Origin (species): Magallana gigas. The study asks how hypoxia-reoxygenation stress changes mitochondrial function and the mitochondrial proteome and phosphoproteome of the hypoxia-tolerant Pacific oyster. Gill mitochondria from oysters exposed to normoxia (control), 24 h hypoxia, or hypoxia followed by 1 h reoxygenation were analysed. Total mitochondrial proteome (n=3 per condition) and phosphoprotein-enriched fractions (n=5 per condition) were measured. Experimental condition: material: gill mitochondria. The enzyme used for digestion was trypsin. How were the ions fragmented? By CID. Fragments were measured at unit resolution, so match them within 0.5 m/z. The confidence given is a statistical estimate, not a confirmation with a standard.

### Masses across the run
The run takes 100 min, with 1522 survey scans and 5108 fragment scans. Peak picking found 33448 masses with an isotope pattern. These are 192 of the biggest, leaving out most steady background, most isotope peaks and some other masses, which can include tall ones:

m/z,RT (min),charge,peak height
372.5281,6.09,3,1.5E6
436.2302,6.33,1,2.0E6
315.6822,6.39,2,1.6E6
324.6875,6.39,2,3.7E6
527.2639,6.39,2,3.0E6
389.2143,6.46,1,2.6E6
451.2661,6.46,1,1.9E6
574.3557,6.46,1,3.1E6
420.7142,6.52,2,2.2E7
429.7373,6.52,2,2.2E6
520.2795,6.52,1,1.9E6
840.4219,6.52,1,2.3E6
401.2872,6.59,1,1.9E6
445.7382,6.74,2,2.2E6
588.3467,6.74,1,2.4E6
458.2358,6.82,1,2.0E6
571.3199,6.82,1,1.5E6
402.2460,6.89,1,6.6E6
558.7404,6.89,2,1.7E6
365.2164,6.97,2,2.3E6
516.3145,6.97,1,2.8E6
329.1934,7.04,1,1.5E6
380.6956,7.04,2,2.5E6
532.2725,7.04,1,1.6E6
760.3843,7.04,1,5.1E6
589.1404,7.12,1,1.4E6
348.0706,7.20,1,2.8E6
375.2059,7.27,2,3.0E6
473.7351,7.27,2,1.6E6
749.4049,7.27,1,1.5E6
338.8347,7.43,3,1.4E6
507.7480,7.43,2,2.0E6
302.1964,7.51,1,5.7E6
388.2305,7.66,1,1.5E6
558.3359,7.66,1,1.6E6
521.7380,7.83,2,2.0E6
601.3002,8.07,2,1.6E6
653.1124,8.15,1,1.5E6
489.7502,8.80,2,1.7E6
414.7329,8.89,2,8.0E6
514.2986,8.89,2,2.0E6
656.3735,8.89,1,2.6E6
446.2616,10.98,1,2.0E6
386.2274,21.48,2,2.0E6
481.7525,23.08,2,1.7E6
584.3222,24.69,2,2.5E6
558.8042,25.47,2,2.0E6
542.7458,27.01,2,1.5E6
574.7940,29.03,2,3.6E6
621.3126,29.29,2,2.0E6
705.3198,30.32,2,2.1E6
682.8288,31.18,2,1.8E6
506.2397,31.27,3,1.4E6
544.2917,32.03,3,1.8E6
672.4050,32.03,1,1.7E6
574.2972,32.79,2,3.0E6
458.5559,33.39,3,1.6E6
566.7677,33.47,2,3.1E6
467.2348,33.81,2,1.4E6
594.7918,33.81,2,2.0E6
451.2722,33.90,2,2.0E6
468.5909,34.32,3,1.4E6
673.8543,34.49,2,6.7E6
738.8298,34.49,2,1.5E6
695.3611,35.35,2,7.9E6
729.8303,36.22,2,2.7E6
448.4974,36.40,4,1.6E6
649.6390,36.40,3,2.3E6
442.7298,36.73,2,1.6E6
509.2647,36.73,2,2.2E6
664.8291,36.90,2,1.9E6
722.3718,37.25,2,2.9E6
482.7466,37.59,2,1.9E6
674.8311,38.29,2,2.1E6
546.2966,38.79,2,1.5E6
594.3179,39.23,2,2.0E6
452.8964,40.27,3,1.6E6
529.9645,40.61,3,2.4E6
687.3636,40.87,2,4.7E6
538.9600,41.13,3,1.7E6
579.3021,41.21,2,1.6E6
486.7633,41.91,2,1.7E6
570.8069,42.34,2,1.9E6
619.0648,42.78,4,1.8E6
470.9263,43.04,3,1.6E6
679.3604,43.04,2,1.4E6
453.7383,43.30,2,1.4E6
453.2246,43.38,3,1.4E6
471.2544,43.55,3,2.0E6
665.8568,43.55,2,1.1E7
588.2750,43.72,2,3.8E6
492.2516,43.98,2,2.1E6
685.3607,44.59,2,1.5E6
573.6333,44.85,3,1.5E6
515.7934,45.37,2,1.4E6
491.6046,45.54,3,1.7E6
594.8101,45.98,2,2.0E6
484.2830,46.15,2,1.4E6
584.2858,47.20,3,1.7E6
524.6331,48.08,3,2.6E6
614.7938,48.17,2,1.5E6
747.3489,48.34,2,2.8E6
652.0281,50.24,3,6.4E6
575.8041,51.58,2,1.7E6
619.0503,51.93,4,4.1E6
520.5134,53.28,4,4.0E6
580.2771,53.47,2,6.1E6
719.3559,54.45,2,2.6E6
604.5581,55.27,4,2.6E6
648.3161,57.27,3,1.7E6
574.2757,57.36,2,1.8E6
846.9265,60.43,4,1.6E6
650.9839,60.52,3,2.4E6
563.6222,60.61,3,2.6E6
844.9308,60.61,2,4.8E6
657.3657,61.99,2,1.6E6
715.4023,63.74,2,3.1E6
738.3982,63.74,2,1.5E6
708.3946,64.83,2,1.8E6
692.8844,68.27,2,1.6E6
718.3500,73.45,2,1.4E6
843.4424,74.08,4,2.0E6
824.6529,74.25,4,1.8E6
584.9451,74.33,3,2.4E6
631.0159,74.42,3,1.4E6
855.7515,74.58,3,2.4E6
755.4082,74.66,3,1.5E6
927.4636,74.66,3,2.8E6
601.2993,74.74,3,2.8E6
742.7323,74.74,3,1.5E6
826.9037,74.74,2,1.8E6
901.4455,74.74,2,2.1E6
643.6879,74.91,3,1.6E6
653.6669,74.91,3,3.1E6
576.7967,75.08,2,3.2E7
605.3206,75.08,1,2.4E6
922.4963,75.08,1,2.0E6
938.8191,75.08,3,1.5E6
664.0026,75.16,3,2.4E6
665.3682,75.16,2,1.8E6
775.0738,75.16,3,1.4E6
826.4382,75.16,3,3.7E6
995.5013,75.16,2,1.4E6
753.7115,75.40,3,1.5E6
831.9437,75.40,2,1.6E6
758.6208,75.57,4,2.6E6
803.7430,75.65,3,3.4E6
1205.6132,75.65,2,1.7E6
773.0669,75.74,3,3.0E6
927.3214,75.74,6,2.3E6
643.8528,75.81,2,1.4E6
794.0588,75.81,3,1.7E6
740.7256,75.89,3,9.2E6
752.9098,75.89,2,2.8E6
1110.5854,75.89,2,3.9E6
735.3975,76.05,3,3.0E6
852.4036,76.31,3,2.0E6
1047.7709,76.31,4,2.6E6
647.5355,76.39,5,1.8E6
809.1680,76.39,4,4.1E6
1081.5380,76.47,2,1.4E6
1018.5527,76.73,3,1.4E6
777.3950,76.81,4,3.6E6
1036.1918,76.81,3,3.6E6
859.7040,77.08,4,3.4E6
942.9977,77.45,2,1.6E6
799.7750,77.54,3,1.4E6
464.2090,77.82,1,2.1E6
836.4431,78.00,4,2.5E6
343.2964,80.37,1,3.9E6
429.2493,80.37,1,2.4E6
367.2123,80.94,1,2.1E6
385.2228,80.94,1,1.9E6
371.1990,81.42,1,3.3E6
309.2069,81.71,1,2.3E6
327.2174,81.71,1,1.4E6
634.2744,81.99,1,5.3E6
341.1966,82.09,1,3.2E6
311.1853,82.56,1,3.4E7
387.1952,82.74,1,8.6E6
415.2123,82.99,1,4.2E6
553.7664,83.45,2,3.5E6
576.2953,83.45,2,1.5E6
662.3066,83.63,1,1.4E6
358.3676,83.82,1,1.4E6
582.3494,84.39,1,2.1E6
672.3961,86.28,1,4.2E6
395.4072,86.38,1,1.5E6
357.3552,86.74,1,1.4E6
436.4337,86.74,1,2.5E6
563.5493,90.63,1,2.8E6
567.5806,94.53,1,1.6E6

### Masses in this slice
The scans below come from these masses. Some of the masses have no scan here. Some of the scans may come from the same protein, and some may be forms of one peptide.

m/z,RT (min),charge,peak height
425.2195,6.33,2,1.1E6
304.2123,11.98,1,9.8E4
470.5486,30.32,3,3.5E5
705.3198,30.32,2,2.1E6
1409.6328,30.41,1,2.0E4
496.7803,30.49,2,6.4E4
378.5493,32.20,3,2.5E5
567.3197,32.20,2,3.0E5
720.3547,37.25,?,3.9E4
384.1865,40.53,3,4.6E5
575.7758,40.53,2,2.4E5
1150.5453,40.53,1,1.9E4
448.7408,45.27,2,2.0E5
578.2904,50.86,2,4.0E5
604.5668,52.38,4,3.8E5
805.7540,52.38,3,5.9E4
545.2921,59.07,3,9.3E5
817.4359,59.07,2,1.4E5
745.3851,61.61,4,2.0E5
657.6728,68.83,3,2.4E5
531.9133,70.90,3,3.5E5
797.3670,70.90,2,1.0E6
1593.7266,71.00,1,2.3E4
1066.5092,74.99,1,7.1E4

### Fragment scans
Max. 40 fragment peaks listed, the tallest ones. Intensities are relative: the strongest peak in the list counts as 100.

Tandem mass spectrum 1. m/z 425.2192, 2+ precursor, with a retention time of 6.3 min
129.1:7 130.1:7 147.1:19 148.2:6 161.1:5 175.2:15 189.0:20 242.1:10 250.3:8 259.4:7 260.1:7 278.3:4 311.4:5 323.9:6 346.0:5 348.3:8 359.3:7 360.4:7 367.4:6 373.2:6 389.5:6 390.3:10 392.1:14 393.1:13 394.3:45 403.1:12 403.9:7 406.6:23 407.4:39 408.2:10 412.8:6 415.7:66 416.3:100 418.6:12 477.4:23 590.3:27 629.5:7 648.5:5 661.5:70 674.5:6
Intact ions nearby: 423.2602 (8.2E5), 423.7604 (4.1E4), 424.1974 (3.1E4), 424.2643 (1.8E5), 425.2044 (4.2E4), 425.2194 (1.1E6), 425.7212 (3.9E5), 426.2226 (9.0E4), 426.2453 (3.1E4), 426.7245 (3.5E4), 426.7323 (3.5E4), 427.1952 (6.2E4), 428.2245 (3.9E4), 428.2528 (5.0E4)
Identified fragments:
y1	147.1
y3	348.3
y4	477.4
y5	590.3
y6	661.5
b2	189.0
b4	373.2
y1-H2O	129.1
b3-H2O	242.1
a2	161.1
prec-H2O^2	416.3
Candidate: TSAIENSK
Estimated confidence: 0.98

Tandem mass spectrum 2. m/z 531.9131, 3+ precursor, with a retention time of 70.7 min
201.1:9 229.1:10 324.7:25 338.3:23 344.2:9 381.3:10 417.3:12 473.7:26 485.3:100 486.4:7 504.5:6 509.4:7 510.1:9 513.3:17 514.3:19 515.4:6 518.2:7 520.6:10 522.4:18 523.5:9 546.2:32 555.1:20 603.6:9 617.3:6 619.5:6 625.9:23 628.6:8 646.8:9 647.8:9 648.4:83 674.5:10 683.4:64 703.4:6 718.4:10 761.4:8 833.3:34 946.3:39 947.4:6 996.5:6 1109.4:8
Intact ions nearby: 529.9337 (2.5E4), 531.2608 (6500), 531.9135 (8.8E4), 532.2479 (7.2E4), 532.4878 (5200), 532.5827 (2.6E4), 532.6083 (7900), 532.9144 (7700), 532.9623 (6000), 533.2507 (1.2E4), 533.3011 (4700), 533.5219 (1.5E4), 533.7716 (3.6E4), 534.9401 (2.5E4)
Identified fragments:
y2	338.3
y3	485.3
y4	648.4
y4^2	324.7
y5	761.4
y5^2	381.3
y7^2	520.6
y9^2	625.9
y10^2	683.4
b2	229.1
b3	344.2
b6	718.4
b7	833.3
b7^2	417.3
b8^2	473.7
y10-H2O^2	674.5
b9-H2O^2	546.2
a2	201.1
y3 isotope	486.4
Candidate: DLDPNYDLYFYR
Estimated confidence: 0.99

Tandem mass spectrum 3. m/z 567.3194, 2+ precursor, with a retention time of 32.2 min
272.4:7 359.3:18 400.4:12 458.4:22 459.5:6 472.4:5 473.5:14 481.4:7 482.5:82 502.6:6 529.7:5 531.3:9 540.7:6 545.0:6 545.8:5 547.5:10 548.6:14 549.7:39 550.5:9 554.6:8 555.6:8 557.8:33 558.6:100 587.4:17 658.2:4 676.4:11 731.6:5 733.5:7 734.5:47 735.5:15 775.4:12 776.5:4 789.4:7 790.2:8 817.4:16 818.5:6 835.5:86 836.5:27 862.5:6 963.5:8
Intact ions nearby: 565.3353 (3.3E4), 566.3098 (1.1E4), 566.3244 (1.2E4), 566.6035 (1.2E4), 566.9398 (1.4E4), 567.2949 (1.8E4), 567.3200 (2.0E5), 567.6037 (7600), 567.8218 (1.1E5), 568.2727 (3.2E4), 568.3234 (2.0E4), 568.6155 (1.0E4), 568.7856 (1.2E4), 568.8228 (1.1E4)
Identified fragments:
y2	272.4
y3	359.3
y4	458.4
y5	587.4
y6	734.5
y7	835.5
y8	963.5
y8^2	482.5
b4	400.4
b5	547.5
b6	676.4
b7	775.4
b8	862.5
y7-H2O	817.4
y8-H2O^2	473.5
prec-H2O^2	558.6
y4 isotope	459.5
y6 isotope	735.5
b7 isotope	776.5
y7 isotope	836.5
Candidate: GIKTFEVSPR
Estimated confidence: 0.99

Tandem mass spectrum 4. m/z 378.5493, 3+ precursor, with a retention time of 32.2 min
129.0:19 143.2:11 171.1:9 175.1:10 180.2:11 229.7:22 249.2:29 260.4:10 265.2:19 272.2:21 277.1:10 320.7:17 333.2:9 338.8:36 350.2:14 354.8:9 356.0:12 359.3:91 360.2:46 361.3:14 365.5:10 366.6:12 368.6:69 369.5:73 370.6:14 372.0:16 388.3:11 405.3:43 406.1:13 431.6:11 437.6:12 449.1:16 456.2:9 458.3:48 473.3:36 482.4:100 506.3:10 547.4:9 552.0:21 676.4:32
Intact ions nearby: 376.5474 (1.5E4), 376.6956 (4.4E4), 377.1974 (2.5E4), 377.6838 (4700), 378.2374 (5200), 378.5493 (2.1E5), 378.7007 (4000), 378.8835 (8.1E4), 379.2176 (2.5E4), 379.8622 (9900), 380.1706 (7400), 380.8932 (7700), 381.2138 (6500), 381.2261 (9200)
The same neutral mass as scan 3, at another charge and at about the same time. The peaks in common include scan 3's b5, b6, y2, y3, y4 and y8^2.
Identified fragments:
y1	175.1
y2	272.2
y3	359.3
y3^2	180.2
y4	458.3
y4^2	229.7
y8^2	482.4
b2	171.1
b5	547.4
b6	676.4
b6^2	338.8
b7^2	388.3
a2	143.2
Candidate: GIKTFEVSPR
Estimated confidence: 0.99

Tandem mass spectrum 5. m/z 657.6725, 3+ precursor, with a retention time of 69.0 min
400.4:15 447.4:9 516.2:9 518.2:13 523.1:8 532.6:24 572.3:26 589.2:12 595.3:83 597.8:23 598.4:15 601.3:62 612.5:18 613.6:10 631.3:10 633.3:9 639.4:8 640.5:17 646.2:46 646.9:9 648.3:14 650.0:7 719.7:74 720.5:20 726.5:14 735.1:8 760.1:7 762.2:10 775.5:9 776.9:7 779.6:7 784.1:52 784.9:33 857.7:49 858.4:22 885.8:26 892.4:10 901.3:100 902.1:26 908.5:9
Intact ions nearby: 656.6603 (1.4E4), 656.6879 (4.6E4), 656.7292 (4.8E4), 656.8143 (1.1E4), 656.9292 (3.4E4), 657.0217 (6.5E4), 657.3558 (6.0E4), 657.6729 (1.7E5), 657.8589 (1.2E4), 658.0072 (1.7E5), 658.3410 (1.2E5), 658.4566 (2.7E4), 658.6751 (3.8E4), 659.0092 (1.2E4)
Identified fragments:
y3	400.4
y5	612.5
y9^2	532.6
y10^2	597.8
y12^2	719.7
y13^2	784.1
y14^2	857.7
y14^3	572.3
y15^2	901.3
y15^3	601.3
b6	648.3
b8	908.5
b6-NH3	631.3
y5 isotope	613.6
Candidate: GLSFENEMPQLIPDPRK
Estimated confidence: 0.99

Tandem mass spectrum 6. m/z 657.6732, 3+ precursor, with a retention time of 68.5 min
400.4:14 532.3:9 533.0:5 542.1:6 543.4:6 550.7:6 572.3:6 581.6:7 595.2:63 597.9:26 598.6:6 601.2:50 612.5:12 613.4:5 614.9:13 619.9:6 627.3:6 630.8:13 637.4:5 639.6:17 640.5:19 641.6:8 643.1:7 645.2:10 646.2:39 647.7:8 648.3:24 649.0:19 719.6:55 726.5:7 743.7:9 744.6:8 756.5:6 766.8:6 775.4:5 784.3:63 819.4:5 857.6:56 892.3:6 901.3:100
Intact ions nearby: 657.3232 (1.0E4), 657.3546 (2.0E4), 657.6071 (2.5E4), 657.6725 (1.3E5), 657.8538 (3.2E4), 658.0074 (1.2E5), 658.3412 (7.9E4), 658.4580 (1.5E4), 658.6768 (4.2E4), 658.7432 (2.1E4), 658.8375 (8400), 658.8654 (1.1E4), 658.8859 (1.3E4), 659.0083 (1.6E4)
Same precursor as scan 5. Shared peaks include that scan's y5, y9^2, y10^2, y12^2, y13^2, y14^2, y15^2 and y15^3.
Identified fragments:
y3	400.4
y5	612.5
y9^2	532.3
y10^2	597.9
y12^2	719.6
y13^2	784.3
y14^2	857.6
y15^2	901.3
y15^3	601.2
b6	648.3
b11-H2O^2	614.9
y5 isotope	613.4
Candidate: GLSFENEMPQLIPDPRK
Estimated confidence: 0.99

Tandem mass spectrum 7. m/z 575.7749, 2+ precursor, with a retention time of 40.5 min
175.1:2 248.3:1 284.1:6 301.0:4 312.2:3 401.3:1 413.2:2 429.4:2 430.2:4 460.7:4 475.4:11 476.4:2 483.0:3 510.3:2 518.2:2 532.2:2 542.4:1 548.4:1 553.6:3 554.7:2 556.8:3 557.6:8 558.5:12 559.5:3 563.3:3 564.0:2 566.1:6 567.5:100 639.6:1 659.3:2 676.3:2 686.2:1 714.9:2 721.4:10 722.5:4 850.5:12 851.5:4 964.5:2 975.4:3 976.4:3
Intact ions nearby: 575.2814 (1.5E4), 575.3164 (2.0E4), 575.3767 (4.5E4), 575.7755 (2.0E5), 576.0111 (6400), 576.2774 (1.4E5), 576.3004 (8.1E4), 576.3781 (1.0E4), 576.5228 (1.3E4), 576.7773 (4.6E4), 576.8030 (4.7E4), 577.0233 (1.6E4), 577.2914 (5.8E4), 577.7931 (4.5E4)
Identified fragments:
y1	175.1
y2	312.2
y3	475.4
y5	721.4
y6	850.5
y7^2	483.0
b2	301.0
b3	430.2
b7	976.4
b2-NH3	284.1
b3-NH3	413.2
y3 isotope	476.4
y5 isotope	722.5
y6 isotope	851.5
Candidate: WNEFVYHR
Estimated confidence: 0.99

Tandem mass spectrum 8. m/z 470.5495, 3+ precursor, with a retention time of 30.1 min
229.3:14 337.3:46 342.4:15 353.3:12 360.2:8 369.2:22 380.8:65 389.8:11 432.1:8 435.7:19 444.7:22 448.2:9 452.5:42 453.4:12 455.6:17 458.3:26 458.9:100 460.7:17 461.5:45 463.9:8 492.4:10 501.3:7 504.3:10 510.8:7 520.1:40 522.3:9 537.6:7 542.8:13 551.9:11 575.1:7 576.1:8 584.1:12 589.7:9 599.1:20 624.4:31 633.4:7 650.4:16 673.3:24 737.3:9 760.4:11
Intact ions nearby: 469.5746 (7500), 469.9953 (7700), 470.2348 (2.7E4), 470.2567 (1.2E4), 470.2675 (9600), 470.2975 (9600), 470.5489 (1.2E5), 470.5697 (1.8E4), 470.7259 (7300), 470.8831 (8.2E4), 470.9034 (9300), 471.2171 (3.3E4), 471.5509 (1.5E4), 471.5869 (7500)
Identified fragments:
y6	673.3
y6^2	337.3
y7	760.4
y7^2	380.8
y8^2	444.7
y9^2	501.3
y10^2	551.9
b5	522.3
b6	650.4
b7	737.3
b7^2	369.2
y10-H2O^2	542.8
b5-H2O	504.3
b7-H2O^2	360.2
Candidate: SGYTIQSPDDGNR
Estimated confidence: 0.99

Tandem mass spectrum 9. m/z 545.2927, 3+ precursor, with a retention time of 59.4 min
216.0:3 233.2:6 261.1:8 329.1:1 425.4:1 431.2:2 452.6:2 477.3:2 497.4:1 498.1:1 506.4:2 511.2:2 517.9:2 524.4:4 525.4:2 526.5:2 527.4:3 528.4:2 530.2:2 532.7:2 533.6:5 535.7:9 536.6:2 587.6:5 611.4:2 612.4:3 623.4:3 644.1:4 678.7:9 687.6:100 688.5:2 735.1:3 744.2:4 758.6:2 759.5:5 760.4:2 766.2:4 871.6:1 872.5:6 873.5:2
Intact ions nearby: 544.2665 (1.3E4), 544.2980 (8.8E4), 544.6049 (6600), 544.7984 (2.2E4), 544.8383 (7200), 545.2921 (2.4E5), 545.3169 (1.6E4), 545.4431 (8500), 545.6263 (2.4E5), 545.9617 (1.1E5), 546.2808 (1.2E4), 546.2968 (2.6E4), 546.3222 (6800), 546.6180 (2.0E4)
Identified fragments:
y4	524.4
y5	623.4
y10^2	587.6
y11^2	644.1
y12^2	687.6
b2	261.1
a2	233.2
y12-H2O^2 or b12-NH3^2	678.7
y4 isotope	525.4
Candidate: FLSLDHQGLVVYDK
Estimated confidence: 0.99

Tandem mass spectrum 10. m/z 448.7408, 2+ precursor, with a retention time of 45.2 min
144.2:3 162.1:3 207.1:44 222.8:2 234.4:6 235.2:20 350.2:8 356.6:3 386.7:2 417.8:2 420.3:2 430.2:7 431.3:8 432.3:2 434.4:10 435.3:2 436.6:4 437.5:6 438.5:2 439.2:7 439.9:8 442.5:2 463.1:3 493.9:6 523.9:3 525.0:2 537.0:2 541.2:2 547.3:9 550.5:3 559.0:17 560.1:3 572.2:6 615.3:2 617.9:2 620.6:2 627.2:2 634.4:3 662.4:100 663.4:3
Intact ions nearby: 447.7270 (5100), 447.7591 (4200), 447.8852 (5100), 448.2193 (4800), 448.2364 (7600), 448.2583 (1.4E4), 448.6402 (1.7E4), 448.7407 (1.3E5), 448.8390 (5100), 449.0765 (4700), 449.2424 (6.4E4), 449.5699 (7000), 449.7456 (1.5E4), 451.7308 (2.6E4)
Identified fragments:
y4	434.4
y5	547.3
y6	662.4
b2	235.2
b3	350.2
b6	663.4
a2	207.1
prec-H2O^2	439.9
Candidate: SFDISISK
Estimated confidence: 0.98

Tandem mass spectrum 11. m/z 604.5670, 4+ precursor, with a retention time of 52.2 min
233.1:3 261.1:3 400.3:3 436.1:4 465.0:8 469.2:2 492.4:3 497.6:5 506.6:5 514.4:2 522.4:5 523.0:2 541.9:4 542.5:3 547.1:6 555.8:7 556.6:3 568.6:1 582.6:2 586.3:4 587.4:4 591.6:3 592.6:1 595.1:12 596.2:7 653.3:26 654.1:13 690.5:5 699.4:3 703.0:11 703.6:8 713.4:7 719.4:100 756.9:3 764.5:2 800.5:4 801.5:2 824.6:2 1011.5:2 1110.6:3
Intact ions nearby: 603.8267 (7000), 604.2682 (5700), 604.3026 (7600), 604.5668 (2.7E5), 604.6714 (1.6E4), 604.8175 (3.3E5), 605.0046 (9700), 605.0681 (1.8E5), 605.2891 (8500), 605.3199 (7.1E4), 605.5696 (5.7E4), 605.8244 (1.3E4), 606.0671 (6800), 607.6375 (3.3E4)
Identified fragments:
y3	400.3
y4	514.4
y6	699.4
y7	800.5
y8^2	465.0
y9^2	522.4
y11^2	653.3
y12^2	703.0
y19^3	719.4
b2	261.1
b6	713.4
b9	1011.5
b10	1110.6
b10^2	555.8
y10-H2O^2	595.1
a2	233.1
y7 isotope	801.5
Candidate: FLSLDHQGLVVYDKTGQNPQR
Estimated confidence: 0.99

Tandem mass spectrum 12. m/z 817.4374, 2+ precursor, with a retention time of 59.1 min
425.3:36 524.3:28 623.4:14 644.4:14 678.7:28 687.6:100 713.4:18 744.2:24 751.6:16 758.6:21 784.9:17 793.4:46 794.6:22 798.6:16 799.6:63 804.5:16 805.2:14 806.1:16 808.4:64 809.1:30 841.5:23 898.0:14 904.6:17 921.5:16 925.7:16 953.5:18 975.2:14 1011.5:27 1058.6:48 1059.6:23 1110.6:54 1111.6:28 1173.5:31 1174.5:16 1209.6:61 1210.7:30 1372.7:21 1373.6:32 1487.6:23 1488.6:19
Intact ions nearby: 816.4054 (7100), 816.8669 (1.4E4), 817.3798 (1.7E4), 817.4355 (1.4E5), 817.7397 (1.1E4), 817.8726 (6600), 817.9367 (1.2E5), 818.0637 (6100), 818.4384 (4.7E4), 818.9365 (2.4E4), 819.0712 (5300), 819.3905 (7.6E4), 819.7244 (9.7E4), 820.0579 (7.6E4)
The same neutral mass as scan 9, at another charge and at about the same time. Shared peaks include scan 9's y4, y5 and y12^2.
Identified fragments:
y3	425.3
y4	524.3
y5	623.4
y7	793.4
y8	921.5
y9	1058.6
y10	1173.5
y12	1373.6
y12^2	687.6
b6	713.4
b7	841.5
b9	1011.5
b10	1110.6
b11	1209.6
b12	1372.7
b13	1487.6
y13^2 or b13^2	744.2
prec-H2O^2	808.4
y7 isotope	794.6
y9 isotope	1059.6
b10 isotope	1111.6
y10 isotope	1174.5
b11 isotope	1210.7
b13 isotope	1488.6
Candidate: FLSLDHQGLVVYDK
Estimated confidence: 0.99

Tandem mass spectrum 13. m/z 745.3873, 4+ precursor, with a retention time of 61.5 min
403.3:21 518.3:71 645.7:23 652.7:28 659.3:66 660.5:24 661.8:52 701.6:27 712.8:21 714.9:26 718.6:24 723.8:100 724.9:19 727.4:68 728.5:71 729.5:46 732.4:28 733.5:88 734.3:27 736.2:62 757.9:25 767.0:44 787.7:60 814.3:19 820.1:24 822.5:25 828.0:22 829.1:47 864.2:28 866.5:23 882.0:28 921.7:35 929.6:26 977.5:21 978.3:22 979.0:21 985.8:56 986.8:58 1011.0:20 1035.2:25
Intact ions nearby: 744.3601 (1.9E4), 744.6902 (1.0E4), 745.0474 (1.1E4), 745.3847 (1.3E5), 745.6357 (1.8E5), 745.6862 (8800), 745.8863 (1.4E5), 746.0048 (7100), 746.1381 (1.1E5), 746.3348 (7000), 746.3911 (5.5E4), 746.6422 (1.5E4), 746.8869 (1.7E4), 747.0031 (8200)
Identified fragments:
y13^2	718.6
y14^2	767.0
y16^2	882.0
b9	929.6
b12^2	659.3
b13^2	723.8
b15^2	829.1
b13-H2O^2	714.9
b15-H2O^2	820.1
Candidate: VSADRLTSVTWTEPIPQGATIQESTYK
Estimated confidence: 0.60

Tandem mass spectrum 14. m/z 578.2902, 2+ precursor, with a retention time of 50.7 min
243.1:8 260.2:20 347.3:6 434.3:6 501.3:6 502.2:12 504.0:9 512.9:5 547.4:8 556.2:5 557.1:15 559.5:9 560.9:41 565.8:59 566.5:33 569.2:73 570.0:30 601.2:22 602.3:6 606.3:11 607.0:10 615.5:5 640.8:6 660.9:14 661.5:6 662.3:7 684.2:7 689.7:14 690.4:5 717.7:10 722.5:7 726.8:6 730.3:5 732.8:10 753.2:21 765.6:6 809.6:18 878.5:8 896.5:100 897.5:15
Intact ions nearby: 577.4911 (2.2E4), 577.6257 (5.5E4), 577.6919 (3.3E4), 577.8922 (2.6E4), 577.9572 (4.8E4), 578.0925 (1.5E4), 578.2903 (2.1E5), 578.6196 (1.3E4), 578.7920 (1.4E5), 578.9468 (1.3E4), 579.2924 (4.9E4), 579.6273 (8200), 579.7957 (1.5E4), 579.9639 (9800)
Relative to scan 10, the neutral mass is about 259.10 Da heavier. The peaks in common include scan 10's y4, y5 and y6.
Identified fragments:
y4	434.3
y5	547.4
y6	662.3
y8	896.5
y9^2	512.9
b2	260.2
b6	722.5
y8-H2O	878.5
y9-H2O^2	504.0
b2-NH3	243.1
y7 or b7	809.6
prec-H2O^2	569.2
y8 isotope	897.5
Candidate: MQSFDISISK
Estimated confidence: 0.99

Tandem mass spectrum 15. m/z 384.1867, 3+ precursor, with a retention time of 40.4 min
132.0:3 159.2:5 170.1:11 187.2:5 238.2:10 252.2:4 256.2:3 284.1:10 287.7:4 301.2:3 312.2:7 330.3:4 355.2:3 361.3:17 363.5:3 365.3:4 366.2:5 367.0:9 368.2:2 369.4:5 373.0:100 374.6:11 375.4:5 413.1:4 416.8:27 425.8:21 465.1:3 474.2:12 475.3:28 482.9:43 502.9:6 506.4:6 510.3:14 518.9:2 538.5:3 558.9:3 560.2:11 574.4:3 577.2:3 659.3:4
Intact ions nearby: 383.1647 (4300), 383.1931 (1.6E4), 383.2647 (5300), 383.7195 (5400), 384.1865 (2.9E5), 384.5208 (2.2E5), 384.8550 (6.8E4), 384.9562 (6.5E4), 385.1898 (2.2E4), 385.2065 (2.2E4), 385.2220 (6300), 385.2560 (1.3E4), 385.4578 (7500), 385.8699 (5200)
Same neutral mass as scan 7, in a different charge state and at about the same time. The peaks in common include scan 7's b2, y2, y3 and y7^2.
Identified fragments:
y2	312.2
y3	475.3
y3^2	238.2
y4	574.4
y4^2	287.7
y5^2	361.3
y6^2	425.8
y7^2	482.9
b2	301.2
b4	577.2
y6-H2O^2	416.8
b4-NH3	560.2
b2-NH3 or y6^3	284.1
y7-NH3^2 or y7-H2O^2	474.2
Candidate: WNEFVYHR
Estimated confidence: 0.99

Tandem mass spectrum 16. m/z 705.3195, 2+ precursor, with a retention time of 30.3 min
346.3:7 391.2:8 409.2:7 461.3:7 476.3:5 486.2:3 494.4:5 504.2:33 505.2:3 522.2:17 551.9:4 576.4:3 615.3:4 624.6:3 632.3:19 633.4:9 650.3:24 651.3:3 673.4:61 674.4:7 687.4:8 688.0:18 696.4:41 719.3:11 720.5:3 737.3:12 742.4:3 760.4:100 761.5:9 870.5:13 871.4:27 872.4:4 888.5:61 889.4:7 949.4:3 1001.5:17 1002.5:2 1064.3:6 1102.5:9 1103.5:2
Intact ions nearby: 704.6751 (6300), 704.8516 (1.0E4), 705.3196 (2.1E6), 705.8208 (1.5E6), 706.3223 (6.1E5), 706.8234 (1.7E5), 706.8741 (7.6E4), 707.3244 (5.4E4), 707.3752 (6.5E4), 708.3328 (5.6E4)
Same neutral mass as scan 8, in a different charge state and at about the same time. The peaks in common include scan 8's b5, b6, b7, y6, y7 and y10^2.
Identified fragments:
y3	346.3
y4	461.3
y5	576.4
y6	673.4
y7	760.4
y8	888.5
y9	1001.5
y10	1102.5
y10^2	551.9
b4	409.2
b5	522.2
b6	650.3
b7	737.3
b9	949.4
b10	1064.3
y7-H2O	742.4
y8-H2O	870.5
y8-NH3	871.4
b4-H2O	391.2
b5-H2O	504.2
b6-H2O	632.3
b7-H2O	719.3
a5	494.4
prec-H2O^2	696.4
b5-H2O isotope	505.2
b6-H2O isotope	633.4
b6 isotope	651.3
y6 isotope	674.4
y7 isotope	761.5
y8-NH3 isotope	872.4
y8 isotope	889.4
y9 isotope	1002.5
Candidate: SGYTIQSPDDGNR
Estimated confidence: 0.99

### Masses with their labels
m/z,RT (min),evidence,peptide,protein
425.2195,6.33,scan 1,TSAIENSK,Fibropellin-1 (A0A8W8JHD7)
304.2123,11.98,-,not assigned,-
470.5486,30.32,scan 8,SGYTIQSPDDGNR,Fibropellin-1 (A0A8W8JHD7)
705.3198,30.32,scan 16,SGYTIQSPDDGNR,Fibropellin-1 (A0A8W8JHD7)
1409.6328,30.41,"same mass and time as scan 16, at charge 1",SGYTIQSPDDGNR,Fibropellin-1 (A0A8W8JHD7)
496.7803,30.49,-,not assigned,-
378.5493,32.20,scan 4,GIKTFEVSPR,Fibropellin-1 (A0A8W8JHD7)
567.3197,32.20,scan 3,GIKTFEVSPR,Fibropellin-1 (A0A8W8JHD7)
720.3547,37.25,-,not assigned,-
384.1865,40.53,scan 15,WNEFVYHR,Fibropellin-1 (A0A8W8JHD7)
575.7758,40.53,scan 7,WNEFVYHR,Fibropellin-1 (A0A8W8JHD7)
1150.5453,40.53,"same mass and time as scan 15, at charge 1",WNEFVYHR,Fibropellin-1 (A0A8W8JHD7)
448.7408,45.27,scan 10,SFDISISK,Fibropellin-1 (A0A8W8JHD7)
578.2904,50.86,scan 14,MQSFDISISK,Fibropellin-1 (A0A8W8JHD7)
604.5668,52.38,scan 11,FLSLDHQGLVVYDKTGQNPQR,Fibropellin-1 (A0A8W8JHD7)
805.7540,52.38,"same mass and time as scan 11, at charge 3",FLSLDHQGLVVYDKTGQNPQR,Fibropellin-1 (A0A8W8JHD7)
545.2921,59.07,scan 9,FLSLDHQGLVVYDK,Fibropellin-1 (A0A8W8JHD7)
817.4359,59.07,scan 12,FLSLDHQGLVVYDK,Fibropellin-1 (A0A8W8JHD7)
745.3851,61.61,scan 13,VSADRLTSVTWTEPIPQGATIQESTYK (uncertain),"Fibropellin-1 (A0A8W8JHD7), if the peptide is right"
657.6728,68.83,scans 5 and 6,GLSFENEMPQLIPDPRK,Fibropellin-1 (A0A8W8JHD7)
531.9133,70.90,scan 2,DLDPNYDLYFYR,Fibropellin-1 (A0A8W8JHD7)
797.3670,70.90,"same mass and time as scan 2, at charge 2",DLDPNYDLYFYR,Fibropellin-1 (A0A8W8JHD7)
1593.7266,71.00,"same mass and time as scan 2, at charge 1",DLDPNYDLYFYR,Fibropellin-1 (A0A8W8JHD7)
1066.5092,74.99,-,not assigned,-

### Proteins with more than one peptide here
- Scans 1, 2, 3, 4, 5, 6, 7, 8, 9, 10, 11, 12, 14, 15 and 16: 10 peptides of Fibropellin-1 (A0A8W8JHD7, Magallana gigas). These scans cover residues 904-916, 1230-1239, 1539-1548, 1562-1569, 2467-2478, 2533-2553, 2637-2653 and 2662-2669 of its 4053 residues. Scan 13 may belong here too.